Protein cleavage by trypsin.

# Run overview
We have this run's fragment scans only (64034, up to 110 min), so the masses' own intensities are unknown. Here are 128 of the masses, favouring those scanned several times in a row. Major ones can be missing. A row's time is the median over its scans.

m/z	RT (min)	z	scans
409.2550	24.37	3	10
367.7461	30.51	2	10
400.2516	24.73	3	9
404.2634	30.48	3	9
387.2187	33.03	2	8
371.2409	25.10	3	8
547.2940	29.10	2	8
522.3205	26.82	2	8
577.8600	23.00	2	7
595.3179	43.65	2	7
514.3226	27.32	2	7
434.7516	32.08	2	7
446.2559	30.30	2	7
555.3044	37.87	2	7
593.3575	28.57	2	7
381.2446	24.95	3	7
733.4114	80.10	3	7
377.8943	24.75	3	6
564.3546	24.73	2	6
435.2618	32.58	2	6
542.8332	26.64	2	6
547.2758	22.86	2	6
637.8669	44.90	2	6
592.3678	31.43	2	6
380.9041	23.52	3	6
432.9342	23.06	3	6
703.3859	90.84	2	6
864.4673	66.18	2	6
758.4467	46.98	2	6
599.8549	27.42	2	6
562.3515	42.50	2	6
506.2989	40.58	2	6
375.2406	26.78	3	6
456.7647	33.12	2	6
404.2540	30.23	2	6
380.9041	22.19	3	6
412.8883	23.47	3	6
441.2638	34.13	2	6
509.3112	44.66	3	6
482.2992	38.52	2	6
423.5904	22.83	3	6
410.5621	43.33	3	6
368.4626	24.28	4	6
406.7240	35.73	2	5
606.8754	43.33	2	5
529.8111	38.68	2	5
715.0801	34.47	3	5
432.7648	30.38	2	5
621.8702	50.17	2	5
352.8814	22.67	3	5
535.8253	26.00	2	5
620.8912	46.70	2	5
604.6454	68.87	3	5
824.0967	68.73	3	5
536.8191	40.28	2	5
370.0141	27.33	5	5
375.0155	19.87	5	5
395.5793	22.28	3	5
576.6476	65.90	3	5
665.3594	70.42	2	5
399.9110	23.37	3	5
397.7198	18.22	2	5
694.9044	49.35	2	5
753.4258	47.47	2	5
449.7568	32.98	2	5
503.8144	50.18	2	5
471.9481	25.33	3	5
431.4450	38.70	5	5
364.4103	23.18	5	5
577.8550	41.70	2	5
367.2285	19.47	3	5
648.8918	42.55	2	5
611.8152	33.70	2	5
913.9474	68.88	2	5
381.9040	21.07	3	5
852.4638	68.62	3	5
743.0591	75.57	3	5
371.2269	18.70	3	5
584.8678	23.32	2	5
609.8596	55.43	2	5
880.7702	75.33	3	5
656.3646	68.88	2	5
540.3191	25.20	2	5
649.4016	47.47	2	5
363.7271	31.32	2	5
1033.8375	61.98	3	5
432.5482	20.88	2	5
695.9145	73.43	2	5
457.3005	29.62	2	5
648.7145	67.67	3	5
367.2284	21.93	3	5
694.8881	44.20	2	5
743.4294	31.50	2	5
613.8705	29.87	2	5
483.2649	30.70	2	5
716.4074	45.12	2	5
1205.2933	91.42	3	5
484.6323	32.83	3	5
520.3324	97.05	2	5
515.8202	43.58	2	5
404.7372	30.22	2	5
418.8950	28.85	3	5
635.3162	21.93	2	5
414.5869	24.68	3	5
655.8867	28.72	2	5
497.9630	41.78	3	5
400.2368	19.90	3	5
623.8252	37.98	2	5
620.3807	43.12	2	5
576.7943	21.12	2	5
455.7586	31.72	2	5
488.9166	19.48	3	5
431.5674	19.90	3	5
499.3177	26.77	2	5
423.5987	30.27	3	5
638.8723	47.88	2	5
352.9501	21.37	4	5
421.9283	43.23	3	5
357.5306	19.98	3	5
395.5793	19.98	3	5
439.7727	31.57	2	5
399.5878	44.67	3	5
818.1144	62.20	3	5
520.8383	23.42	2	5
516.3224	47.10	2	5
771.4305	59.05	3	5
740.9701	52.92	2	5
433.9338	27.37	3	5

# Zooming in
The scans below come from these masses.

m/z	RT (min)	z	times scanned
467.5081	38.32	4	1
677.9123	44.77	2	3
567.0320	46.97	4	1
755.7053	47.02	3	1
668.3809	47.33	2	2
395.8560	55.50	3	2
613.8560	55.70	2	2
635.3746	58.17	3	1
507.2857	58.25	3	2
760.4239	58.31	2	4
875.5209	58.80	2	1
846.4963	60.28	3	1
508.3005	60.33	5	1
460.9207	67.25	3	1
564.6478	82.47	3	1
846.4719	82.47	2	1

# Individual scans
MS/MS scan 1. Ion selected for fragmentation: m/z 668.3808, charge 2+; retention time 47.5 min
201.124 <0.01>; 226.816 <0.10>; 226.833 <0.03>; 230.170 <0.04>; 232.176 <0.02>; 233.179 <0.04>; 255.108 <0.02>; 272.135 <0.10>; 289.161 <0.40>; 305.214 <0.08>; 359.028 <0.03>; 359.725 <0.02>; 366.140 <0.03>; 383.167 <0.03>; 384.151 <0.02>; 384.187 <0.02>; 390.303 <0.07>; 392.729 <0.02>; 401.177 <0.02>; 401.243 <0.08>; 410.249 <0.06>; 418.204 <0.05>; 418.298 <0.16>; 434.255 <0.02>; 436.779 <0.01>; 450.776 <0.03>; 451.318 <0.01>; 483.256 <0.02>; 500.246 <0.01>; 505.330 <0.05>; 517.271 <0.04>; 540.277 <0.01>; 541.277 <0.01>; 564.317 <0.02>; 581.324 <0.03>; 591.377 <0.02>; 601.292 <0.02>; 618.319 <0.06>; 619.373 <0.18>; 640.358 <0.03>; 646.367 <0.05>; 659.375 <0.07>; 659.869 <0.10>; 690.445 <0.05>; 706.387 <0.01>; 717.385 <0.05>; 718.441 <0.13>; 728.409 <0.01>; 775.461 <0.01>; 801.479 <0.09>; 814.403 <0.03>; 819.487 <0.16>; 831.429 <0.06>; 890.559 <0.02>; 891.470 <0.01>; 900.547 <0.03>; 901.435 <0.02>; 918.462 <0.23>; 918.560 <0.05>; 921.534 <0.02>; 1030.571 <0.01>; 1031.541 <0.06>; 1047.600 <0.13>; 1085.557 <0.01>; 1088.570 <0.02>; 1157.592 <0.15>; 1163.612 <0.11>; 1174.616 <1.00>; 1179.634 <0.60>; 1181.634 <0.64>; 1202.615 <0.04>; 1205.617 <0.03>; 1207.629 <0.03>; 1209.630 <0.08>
Shortlist:
#1 [+304.2071]-LSNVTVENR, probability 0.99
Fragment ions: {"y2-NH3": 272.14, "y2": 289.16, "cleaved tag": 305.21, "a1": 390.30, "y3-NH3": 401.18, "y3": 418.20, "b1": 418.30, "y4-NH3": 500.25, "b2": 505.33, "y4": 517.27, "a3": 591.38, "y5-NH3": 601.29, "y5": 618.32, "b3": 619.37, "prec-H2O^2": 659.38, "prec-NH3^2": 659.87, "a4": 690.45, "y6": 717.39, "b4": 718.44, "b5-H2O": 801.48, "y7-NH3": 814.40, "b5": 819.49, "y7": 831.43, "a6": 890.56, "b6-H2O": 900.55, "y8-NH3": 901.44, "y8": 918.46, "b6": 918.56, "b7-NH3": 1030.57, "b7": 1047.60}

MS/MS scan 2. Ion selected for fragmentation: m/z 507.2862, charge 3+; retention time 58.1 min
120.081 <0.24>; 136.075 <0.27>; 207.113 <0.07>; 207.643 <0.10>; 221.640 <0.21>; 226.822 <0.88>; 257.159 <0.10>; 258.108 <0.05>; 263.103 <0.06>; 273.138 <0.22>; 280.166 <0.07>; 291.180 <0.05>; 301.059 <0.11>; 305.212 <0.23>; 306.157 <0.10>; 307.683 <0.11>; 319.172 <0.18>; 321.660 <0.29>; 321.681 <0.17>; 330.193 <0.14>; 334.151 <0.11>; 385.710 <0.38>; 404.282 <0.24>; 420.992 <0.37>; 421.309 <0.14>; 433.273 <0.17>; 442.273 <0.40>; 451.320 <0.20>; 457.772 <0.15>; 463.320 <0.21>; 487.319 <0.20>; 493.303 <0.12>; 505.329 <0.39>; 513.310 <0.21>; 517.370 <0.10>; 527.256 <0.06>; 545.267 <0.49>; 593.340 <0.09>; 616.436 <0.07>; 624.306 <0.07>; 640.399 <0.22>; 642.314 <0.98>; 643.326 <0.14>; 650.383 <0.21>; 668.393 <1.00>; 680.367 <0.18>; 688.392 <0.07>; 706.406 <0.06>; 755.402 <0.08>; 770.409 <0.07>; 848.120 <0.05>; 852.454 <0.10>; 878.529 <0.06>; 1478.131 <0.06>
Shortlist:
#1 [+304.2071]-VTYPLPPEGSR, probability 0.99
Fragment ions: {"imm(Y)": 136.08, "y5^2": 273.14, "cleaved tag": 305.21, "y3": 319.17, "y6^2": 321.66, "b1": 404.28, "b2-H2O": 487.32, "b2": 505.33, "y5-H2O": 527.26, "y5": 545.27, "y6-H2O": 624.31, "a3": 640.40, "y6": 642.31, "b3-H2O": 650.38, "b3": 668.39, "y7": 755.40, "y8": 852.45, "b5": 878.53}

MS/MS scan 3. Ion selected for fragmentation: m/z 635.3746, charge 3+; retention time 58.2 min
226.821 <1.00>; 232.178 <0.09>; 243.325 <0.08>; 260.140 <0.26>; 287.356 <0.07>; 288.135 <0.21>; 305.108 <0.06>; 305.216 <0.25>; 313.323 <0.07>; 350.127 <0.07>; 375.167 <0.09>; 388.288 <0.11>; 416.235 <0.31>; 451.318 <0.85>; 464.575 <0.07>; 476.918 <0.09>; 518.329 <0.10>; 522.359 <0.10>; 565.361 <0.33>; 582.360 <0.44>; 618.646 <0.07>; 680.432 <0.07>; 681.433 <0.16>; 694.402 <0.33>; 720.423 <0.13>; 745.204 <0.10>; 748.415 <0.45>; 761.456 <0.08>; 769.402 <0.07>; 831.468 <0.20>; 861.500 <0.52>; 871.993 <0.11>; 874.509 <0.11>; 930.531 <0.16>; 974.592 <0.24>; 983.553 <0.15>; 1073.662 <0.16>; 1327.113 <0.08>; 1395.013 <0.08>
Shortlist:
#1 [+304.2071]-SENILIVHENK[+304.2071], probability 0.99
Fragment ions: {"cleaved tag": 305.22, "y4^2": 416.24, "y1": 451.32, "y2": 565.36, "y3": 694.40, "a4": 720.42, "b4": 748.42, "y4": 831.47, "b5": 861.50, "y5": 930.53, "b6": 974.59, "b7": 1073.66}

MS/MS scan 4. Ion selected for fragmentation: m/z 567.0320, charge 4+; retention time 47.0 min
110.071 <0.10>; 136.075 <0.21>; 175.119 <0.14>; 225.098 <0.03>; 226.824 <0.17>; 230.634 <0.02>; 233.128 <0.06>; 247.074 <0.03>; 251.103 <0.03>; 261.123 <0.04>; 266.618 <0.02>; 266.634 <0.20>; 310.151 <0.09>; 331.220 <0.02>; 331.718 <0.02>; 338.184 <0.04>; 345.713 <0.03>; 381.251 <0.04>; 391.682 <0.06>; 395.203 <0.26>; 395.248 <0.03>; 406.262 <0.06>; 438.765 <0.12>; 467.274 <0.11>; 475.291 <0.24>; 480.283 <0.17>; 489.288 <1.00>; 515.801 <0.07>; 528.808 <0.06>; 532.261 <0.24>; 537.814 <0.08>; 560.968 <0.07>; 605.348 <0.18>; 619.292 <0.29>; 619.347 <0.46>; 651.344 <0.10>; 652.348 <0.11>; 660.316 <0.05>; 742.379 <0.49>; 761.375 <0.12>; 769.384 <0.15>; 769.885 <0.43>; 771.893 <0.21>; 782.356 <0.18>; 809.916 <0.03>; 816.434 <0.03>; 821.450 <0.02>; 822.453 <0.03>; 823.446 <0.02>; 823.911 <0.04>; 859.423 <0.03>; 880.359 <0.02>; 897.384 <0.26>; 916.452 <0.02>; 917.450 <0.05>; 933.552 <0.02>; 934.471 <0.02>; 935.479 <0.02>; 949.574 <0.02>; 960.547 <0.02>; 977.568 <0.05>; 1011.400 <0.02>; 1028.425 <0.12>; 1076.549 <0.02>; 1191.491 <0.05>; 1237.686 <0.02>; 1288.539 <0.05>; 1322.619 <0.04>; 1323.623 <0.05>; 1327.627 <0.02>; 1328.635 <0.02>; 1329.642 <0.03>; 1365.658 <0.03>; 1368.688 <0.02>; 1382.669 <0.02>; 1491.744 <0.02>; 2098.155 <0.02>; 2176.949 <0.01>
Shortlist:
#1 [+304.2071]-RTQVSTPYMDYSHGYR, probability 0.99
Fragment ions: {"imm(H)": 110.07, "imm(Y)": 136.08, "y1": 175.12, "SH internal": 225.10, "PY-CO internal": 233.13, "MD internal": 247.07, "YS internal": 251.10, "PY internal": 261.12, "y4^2": 266.63, "y5^2": 310.15, "y2": 338.18, "b3^2": 345.71, "y6^2": 391.68, "y3": 395.20, "b4^2": 395.25, "b5^2": 438.77, "b6-H2O^2": 480.28, "b6^2": 489.29, "b7-H2O^2": 528.81, "y4": 532.26, "b7^2": 537.81, "y5": 619.29, "b8^2": 619.35, "b10^2": 742.38, "y6": 782.36, "b11^2": 823.91, "y7-NH3": 880.36, "y7": 897.38, "a6": 949.57, "b6-NH3": 960.55, "b6": 977.57, "y8-NH3": 1011.40, "y8": 1028.43, "y9": 1191.49, "b8": 1237.69, "y10": 1288.54}

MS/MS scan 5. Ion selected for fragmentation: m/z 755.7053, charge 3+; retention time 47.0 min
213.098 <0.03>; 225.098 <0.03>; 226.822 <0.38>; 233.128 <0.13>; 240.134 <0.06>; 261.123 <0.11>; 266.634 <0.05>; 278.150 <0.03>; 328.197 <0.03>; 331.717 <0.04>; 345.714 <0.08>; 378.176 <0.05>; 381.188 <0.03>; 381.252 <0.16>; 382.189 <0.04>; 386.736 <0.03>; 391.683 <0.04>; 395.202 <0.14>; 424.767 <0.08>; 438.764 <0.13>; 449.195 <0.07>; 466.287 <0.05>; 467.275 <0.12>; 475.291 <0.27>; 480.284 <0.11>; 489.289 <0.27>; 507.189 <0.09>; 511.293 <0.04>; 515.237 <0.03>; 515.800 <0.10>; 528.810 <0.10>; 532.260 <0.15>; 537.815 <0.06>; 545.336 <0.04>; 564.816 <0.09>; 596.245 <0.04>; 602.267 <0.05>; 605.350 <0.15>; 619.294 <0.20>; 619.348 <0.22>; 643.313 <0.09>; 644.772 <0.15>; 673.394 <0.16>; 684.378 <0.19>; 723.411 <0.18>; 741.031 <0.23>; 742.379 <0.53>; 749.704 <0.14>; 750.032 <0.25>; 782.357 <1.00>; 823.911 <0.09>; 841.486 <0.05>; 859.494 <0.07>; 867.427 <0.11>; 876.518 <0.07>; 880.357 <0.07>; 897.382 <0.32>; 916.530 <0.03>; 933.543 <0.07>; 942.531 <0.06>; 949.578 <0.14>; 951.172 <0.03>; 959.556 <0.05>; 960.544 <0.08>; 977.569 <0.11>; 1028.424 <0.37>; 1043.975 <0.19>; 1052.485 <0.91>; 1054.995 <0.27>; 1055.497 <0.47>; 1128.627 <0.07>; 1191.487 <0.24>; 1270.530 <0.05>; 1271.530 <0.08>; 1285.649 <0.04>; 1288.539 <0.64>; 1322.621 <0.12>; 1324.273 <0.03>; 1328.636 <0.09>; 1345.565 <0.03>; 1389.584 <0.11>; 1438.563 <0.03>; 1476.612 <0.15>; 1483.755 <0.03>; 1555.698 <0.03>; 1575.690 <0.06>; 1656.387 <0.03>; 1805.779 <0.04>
The same neutral mass as scan 4, in a different charge state and at about the same time. The peaks in common include scan 4's y4^2, y5, y6, y6^2, y7, y8, y9 and y10.
Shortlist:
#1 [+304.2071]-RTQVSTPYMDYSHGYR, probability 0.99
Fragment ions: {"SH internal": 225.10, "PY-CO internal": 233.13, "PY internal": 261.12, "y4^2": 266.63, "b3^2": 345.71, "y3-NH3": 378.18, "b4-NH3^2": 386.74, "y6^2": 391.68, "y3": 395.20, "b5^2": 438.76, "y7^2": 449.20, "b6-H2O^2": 480.28, "b6^2": 489.29, "PYMD internal": 507.19, "y4-NH3": 515.24, "b7-H2O^2": 528.81, "y4": 532.26, "b7^2": 537.82, "b2-NH3": 545.34, "y9^2": 596.25, "y5-NH3": 602.27, "y5": 619.29, "b8^2": 619.35, "y10^2": 644.77, "b3-NH3": 673.39, "b10^2": 742.38, "prec-H2O^3": 749.70, "prec-NH3^3": 750.03, "y6": 782.36, "b11^2": 823.91, "b5-NH3": 859.49, "b12^2": 867.43, "b5": 876.52, "y7-NH3": 880.36, "y7": 897.38, "a6": 949.58, "b6-H2O": 959.56, "b6-NH3": 960.54, "b6": 977.57, "y8": 1028.42, "y9": 1191.49, "y10-H2O": 1270.53, "y10-H2O+i": 1271.53, "y10": 1288.54, "y11": 1389.58, "y12": 1476.61, "b10": 1483.76, "y13": 1575.69}

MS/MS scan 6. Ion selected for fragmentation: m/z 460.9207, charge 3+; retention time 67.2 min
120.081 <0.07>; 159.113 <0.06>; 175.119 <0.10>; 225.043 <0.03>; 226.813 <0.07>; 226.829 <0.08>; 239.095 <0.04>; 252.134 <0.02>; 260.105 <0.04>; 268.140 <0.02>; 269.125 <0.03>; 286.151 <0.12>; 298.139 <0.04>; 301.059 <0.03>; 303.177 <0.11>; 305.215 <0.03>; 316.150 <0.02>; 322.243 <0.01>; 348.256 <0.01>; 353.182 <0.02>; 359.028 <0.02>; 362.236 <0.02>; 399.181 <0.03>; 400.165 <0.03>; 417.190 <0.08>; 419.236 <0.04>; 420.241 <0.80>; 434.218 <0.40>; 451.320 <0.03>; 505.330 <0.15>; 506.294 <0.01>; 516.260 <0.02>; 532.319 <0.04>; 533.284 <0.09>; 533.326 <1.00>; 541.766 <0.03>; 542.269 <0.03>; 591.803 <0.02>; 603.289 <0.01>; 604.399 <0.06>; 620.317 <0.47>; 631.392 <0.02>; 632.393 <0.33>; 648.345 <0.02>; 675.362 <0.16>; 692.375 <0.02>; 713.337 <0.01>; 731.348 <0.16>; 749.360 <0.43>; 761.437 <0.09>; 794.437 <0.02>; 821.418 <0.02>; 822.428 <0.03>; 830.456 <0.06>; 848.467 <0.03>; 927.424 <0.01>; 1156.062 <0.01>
Shortlist:
#1 [+304.2071]-DLVESVMQR, probability 0.99
Fragment ions: {"y1": 175.12, "MQ internal": 260.11, "y2-NH3": 286.15, "VES-H2O internal": 298.14, "y2": 303.18, "cleaved tag": 305.22, "VES internal": 316.15, "y3-NH3": 417.19, "b1": 420.24, "y3": 434.22, "a2": 505.33, "y4-NH3": 516.26, "y4": 533.28, "b2": 533.33, "y5-NH3": 603.29, "a3": 604.40, "y5": 620.32, "b3": 632.39, "y6-H2O": 731.35, "y6": 749.36, "b4": 761.44, "b5-H2O": 830.46, "b5": 848.47}

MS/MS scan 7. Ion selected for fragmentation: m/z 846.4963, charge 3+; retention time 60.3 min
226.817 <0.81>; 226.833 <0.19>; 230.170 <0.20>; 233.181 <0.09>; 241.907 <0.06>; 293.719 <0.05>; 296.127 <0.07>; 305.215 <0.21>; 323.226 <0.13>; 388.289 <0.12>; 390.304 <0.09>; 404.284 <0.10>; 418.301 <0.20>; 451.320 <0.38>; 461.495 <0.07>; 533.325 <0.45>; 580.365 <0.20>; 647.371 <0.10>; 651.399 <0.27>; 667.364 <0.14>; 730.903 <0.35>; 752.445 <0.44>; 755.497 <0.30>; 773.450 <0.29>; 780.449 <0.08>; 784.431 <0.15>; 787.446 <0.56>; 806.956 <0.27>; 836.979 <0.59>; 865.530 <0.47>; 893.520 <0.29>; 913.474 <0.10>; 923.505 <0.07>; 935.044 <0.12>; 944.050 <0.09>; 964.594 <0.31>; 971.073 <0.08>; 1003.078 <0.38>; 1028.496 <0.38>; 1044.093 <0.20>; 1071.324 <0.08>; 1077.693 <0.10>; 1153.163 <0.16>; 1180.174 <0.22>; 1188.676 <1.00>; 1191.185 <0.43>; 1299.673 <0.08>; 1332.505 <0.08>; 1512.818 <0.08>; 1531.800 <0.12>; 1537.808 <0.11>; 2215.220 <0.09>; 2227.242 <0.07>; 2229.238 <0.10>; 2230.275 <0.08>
Shortlist:
#1 [+304.2071]-IDGGHEDK[+304.2071]IVITAEK[+304.2071], probability 0.99
Fragment ions: {"cleaved tag": 305.22, "a1": 390.30, "b1": 418.30, "y1": 451.32, "b2": 533.33, "y2": 580.37, "b4": 647.37, "y3": 651.40, "b8^2": 730.90, "y4": 752.45, "y8^2": 755.50, "b5": 784.43, "b9^2": 787.45, "b10^2": 836.98, "y5": 865.53, "b11^2": 893.52, "b6": 913.47, "b12-H2O^2": 935.04, "b12^2": 944.05, "y6": 964.59, "y13^2": 1003.08, "b7": 1028.50, "b14^2": 1044.09, "y7": 1077.69}

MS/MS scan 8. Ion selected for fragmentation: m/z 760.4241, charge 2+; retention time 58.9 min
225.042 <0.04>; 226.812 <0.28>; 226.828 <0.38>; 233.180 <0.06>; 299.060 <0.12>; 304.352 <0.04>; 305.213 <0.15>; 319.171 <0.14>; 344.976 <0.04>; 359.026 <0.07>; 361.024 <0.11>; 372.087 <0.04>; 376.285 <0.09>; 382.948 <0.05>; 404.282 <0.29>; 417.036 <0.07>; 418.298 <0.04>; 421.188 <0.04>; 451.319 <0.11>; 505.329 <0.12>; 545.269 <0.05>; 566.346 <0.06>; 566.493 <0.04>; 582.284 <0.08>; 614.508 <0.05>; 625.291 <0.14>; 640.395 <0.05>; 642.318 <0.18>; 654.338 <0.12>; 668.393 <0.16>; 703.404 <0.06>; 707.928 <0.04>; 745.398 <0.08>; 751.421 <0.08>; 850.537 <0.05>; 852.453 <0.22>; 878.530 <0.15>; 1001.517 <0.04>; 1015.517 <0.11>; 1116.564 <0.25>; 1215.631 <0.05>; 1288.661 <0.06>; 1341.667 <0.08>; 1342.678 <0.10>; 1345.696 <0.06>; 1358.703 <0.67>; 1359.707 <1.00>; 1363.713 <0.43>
The same neutral mass as scan 2, in a different charge state. Shared peaks include scan 2's b1, b2, b3, b5, y3, y5, y6 and y8.
Shortlist:
#1 [+304.2071]-VTYPLPPEGSR, probability 0.99
Fragment ions: {"cleaved tag": 305.21, "y3": 319.17, "a1": 376.29, "b1": 404.28, "b2": 505.33, "y5": 545.27, "y6-NH3": 625.29, "a3": 640.40, "y6": 642.32, "b3": 668.39, "prec-H2O^2": 751.42, "a5": 850.54, "y8": 852.45, "b5": 878.53, "y9": 1015.52, "y10": 1116.56}

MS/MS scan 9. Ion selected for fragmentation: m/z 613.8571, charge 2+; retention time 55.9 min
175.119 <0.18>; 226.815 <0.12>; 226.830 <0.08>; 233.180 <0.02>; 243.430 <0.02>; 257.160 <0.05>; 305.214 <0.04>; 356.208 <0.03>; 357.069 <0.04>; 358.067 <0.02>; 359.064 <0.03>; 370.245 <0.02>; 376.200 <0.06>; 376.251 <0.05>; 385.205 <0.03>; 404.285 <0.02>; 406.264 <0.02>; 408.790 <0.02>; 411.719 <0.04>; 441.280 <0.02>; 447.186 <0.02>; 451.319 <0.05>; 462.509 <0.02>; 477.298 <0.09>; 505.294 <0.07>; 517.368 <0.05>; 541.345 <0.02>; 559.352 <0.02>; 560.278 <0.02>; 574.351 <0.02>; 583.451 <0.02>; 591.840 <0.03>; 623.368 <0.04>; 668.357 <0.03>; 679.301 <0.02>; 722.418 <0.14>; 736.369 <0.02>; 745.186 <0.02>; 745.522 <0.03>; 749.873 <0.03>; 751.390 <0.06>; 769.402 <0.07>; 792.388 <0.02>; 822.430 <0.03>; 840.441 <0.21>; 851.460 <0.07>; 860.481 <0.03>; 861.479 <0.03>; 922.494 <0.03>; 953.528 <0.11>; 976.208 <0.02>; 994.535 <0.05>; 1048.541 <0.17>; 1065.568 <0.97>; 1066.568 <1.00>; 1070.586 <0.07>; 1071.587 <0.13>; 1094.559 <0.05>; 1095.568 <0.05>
Shortlist:
#1 [+304.2071]-AEYTALVR, probability 0.99
Fragment ions: {"y1": 175.12, "y2-NH3": 257.16, "cleaved tag": 305.21, "y3-NH3": 370.25, "b1": 376.25, "y4-NH3": 441.28, "a2": 477.30, "b2": 505.29, "y5-H2O": 541.35, "y5": 559.35, "b3": 668.36, "y6": 722.42, "b4-H2O": 751.39, "b4": 769.40, "b5-H2O": 822.43, "b5": 840.44, "y7": 851.46, "b6": 953.53}

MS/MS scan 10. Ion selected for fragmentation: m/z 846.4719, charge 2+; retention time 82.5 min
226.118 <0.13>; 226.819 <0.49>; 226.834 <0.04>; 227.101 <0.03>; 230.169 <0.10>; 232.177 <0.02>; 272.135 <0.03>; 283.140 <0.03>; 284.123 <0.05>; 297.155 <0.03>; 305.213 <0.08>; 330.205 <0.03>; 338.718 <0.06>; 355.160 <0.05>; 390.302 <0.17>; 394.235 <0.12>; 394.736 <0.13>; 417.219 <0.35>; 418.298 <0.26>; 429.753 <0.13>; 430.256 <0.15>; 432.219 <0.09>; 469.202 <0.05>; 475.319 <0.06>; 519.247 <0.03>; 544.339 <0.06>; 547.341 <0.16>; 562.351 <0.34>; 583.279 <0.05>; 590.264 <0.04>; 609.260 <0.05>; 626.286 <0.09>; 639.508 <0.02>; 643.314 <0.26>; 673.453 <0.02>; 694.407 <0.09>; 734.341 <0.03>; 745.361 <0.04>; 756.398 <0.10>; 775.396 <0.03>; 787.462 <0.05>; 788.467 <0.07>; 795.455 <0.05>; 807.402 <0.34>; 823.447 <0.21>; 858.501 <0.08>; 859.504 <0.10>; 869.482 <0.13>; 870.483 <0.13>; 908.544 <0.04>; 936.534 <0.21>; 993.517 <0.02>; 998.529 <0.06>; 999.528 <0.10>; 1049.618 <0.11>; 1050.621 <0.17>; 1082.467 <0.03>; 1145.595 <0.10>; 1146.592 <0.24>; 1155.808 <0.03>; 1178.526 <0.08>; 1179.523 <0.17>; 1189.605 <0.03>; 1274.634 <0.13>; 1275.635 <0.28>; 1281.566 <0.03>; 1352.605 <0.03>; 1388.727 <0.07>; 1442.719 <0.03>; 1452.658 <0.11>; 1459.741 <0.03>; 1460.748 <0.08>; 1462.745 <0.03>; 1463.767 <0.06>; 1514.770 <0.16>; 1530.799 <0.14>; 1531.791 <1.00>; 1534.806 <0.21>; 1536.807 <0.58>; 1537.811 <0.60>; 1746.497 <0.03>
Shortlist:
#1 [+304.2071]-IEFELLPEGANR, probability 0.90
Fragment ions: {"y2-NH3": 272.14, "PEG internal": 284.12, "cleaved tag": 305.21, "PEGA internal": 355.16, "a1": 390.30, "y4": 417.22, "b1": 418.30, "PEGAN internal": 469.20, "EFEL internal": 519.25, "b2": 547.34, "y6-NH3": 626.29, "y6": 643.31, "b3": 694.41, "y7": 756.40, "a4": 795.46, "b4": 823.45, "y8": 869.48, "y8+i": 870.48, "a5": 908.54, "b5": 936.53, "y9": 998.53, "b6": 1049.62, "y10": 1145.60, "y11": 1274.63}
Another precursor seems to contribute: [+304.2071]-GLSPQAVLDATPGQYWDQER (3+, m/z 845.76): y3 432.22, b2 475.32, b3 562.35, b5 787.46, b6 858.50, y9 1178.53

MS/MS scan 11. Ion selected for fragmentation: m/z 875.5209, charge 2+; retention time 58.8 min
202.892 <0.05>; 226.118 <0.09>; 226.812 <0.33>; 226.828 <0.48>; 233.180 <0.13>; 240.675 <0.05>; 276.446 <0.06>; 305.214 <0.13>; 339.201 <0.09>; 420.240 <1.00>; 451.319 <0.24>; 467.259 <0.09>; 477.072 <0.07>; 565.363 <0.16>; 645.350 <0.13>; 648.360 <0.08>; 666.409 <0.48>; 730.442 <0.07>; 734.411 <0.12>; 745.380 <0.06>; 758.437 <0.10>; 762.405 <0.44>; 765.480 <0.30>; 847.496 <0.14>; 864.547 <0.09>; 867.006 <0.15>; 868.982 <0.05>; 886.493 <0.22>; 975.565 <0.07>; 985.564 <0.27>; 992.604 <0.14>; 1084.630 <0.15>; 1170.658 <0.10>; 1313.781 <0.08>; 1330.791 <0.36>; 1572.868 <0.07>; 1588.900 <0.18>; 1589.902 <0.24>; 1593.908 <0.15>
Shortlist:
#1 [+304.2071]-DPQLQVVTNK[+304.2071], probability 0.99
Fragment ions: {"PQ internal": 226.12, "cleaved tag": 305.21, "PQL internal": 339.20, "b1": 420.24, "y1": 451.32, "PQLQ internal": 467.26, "y2": 565.36, "b3": 645.35, "y3": 666.41, "a4": 730.44, "b4": 758.44, "y4": 765.48, "y5": 864.55, "prec-NH3^2": 867.01, "b5": 886.49, "b6": 985.56, "y6": 992.60, "b7": 1084.63, "y9-NH3": 1313.78, "y9": 1330.79}

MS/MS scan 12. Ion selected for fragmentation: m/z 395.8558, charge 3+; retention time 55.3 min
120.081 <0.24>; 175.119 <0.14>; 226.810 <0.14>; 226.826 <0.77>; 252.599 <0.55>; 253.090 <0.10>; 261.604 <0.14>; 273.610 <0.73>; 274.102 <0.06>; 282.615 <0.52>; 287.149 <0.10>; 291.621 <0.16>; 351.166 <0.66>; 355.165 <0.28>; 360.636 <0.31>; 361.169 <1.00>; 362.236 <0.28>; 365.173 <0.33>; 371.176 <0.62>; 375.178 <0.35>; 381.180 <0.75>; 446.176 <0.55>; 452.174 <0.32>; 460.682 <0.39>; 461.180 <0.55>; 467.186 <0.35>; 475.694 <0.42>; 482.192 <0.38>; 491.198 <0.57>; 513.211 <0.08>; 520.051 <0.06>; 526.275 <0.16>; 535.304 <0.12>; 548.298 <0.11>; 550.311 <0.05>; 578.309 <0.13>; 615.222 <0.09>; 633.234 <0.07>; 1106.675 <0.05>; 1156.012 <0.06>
Shortlist: no confident match

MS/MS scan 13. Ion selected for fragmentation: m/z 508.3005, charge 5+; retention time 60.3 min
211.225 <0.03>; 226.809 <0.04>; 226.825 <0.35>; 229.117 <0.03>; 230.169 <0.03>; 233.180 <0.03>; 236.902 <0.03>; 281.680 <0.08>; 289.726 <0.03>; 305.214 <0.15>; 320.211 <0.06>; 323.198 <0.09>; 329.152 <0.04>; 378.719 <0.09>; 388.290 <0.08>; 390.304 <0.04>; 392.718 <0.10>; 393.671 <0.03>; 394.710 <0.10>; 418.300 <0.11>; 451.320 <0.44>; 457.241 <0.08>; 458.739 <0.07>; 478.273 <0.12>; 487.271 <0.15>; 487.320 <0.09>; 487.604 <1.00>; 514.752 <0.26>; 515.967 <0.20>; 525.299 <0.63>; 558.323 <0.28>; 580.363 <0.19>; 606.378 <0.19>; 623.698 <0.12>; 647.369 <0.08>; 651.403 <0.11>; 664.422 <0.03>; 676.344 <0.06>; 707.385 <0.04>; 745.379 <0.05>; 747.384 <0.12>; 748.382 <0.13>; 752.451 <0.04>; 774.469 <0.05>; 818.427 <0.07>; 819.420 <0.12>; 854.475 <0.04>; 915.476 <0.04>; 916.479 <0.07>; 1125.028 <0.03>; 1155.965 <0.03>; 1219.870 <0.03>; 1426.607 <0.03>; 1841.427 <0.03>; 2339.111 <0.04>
Same neutral mass as scan 7, at another charge and at about the same time. The peaks in common include scan 7's b1, b4, y1, y2, y3 and y4.
Shortlist:
#1 [+304.2071]-IDGGHEDK[+304.2071]IVITAEK[+304.2071], probability 0.99
Fragment ions: {"y2-H2O^2": 281.68, "cleaved tag": 305.21, "a1": 390.30, "b5^2": 392.72, "b1": 418.30, "y1": 451.32, "b6^2": 457.24, "b8^3": 487.60, "b7^2": 514.75, "b9^3": 525.30, "b10^3": 558.32, "y2": 580.36, "b4": 647.37, "y3": 651.40, "y4": 752.45}
Another precursor seems to contribute: [+304.2071]-LSTPAAQEMIR (3+, m/z 507.62): b3 606.38, y5 676.34, y6 747.38, b5 774.47, y8 915.48

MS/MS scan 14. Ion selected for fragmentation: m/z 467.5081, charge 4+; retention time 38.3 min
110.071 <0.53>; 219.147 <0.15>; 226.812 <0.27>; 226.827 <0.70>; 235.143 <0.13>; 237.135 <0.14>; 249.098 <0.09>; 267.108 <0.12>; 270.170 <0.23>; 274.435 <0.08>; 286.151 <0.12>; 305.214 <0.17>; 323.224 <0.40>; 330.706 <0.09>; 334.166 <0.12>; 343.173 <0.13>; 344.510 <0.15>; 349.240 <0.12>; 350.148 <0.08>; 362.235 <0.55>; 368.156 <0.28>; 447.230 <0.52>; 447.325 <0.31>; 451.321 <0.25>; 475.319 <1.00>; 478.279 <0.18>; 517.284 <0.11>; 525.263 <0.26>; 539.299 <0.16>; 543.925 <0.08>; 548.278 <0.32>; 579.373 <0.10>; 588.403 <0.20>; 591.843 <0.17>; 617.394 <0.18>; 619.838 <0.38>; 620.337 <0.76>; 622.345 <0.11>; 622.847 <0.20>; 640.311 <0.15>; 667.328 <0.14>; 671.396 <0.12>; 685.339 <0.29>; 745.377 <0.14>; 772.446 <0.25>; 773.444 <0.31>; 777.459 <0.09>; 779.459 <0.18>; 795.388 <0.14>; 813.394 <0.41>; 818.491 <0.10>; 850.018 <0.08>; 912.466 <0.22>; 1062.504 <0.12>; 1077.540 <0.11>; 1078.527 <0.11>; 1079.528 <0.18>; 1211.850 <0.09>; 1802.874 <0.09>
Shortlist:
#1 [+304.2071]-GLITEHVQHTGSQR, probability 0.99
Fragment ions: {"imm(H)": 110.07, "HV internal": 237.14, "EH-H2O internal": 249.10, "EH internal": 267.11, "y2-NH3": 286.15, "cleaved tag": 305.21, "y6-H2O^2": 334.17, "y6^2": 343.17, "TEH-H2O internal": 350.15, "b1": 362.24, "TEH internal": 368.16, "y4": 447.23, "a2": 447.33, "b2": 475.32, "b6^2": 478.28, "y9^2": 525.26, "y5": 548.28, "b3": 588.40, "b8^2": 591.84, "y11^2": 640.31, "y6-H2O": 667.33, "y6": 685.34, "y7-H2O": 795.39, "y7": 813.39, "b5": 818.49, "y8": 912.47}

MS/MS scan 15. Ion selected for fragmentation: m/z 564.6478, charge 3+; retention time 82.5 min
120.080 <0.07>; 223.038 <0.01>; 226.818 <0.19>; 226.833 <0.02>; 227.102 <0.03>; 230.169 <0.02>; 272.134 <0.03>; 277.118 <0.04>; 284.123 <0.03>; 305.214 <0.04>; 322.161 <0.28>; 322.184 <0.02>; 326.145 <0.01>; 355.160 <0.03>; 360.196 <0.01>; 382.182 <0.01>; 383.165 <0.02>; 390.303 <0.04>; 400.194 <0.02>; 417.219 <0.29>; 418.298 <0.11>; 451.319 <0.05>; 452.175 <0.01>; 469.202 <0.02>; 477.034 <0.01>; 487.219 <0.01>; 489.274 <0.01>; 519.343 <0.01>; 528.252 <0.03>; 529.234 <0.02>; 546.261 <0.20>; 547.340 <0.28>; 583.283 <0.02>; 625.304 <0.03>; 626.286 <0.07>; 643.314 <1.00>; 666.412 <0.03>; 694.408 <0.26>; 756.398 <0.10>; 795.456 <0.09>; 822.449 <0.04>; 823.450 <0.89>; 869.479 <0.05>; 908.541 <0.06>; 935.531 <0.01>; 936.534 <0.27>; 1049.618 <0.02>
Same neutral mass as scan 10, in a different charge state and at about the same time. Shared peaks include scan 10's b3, b4, b5, b6, y4, y6, y7 and y8.
Shortlist:
#1 [+304.2071]-IEFELLPEGANR, probability 0.99
Fragment ions: {"imm(F)": 120.08, "PE internal": 227.10, "y2-NH3": 272.13, "EF internal": 277.12, "PEG internal": 284.12, "cleaved tag": 305.21, "y6^2": 322.16, "PEGA internal": 355.16, "y3": 360.20, "a1": 390.30, "y4-NH3": 400.19, "y4": 417.22, "b1": 418.30, "PEGAN internal": 469.20, "a2": 519.34, "y5-H2O": 528.25, "y5-NH3": 529.23, "y5": 546.26, "b2": 547.34, "y6-H2O": 625.30, "y6-NH3": 626.29, "y6": 643.31, "a3": 666.41, "b3": 694.41, "y7": 756.40, "a4": 795.46, "b4": 823.45, "y8": 869.48, "a5": 908.54, "b5": 936.53, "b6": 1049.62}

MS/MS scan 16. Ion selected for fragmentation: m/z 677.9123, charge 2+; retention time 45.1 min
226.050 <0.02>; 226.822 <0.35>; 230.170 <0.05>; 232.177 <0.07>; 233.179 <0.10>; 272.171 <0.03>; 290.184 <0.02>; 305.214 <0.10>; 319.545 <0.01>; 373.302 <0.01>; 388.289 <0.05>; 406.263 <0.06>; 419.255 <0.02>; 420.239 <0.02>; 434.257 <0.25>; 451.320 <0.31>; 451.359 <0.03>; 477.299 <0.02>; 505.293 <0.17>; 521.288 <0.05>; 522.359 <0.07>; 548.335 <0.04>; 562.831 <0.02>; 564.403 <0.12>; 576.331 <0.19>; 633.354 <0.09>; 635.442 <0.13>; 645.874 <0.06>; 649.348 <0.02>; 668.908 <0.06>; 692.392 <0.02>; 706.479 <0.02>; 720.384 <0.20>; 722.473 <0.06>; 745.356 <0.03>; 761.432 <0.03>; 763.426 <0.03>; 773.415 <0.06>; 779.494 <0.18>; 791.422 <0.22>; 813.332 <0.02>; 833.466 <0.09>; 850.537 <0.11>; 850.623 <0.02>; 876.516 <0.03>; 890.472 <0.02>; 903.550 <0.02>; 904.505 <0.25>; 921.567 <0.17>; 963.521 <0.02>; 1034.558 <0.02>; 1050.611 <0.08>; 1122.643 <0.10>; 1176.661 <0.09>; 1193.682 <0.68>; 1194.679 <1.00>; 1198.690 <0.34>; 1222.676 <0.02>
Shortlist:
#1 [+304.2071]-EAAGSALK[+304.2071], probability 0.99
Fragment ions: {"cleaved tag": 305.21, "a1": 406.26, "b1": 434.26, "y1": 451.32, "a2": 477.30, "b2": 505.29, "a3": 548.34, "y2": 564.40, "b3": 576.33, "b4": 633.35, "y3": 635.44, "prec-H2O^2": 668.91, "a5": 692.39, "b5": 720.38, "y4": 722.47, "a6": 763.43, "b6-H2O": 773.42, "y5": 779.49, "b6": 791.42, "y6": 850.54, "a7": 876.52, "y7-H2O": 903.55, "b7": 904.51, "y7": 921.57}

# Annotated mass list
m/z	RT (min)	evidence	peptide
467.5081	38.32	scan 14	[+304.2071]-GLITEHVQHTGSQR
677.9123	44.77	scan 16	[+304.2071]-EAAGSALK[+304.2071]
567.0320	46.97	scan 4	[+304.2071]-RTQVSTPYMDYSHGYR
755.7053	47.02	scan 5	[+304.2071]-RTQVSTPYMDYSHGYR
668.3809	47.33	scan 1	[+304.2071]-LSNVTVENR
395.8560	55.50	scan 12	unknown
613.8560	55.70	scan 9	[+304.2071]-AEYTALVR
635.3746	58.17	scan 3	[+304.2071]-SENILIVHENK[+304.2071]
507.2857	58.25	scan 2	[+304.2071]-VTYPLPPEGSR
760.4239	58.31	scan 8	[+304.2071]-VTYPLPPEGSR
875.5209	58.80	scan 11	[+304.2071]-DPQLQVVTNK[+304.2071]
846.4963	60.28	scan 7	[+304.2071]-IDGGHEDK[+304.2071]IVITAEK[+304.2071]
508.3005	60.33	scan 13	[+304.2071]-IDGGHEDK[+304.2071]IVITAEK[+304.2071]
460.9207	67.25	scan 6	[+304.2071]-DLVESVMQR
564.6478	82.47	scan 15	[+304.2071]-IEFELLPEGANR
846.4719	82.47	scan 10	[+304.2071]-IEFELLPEGANR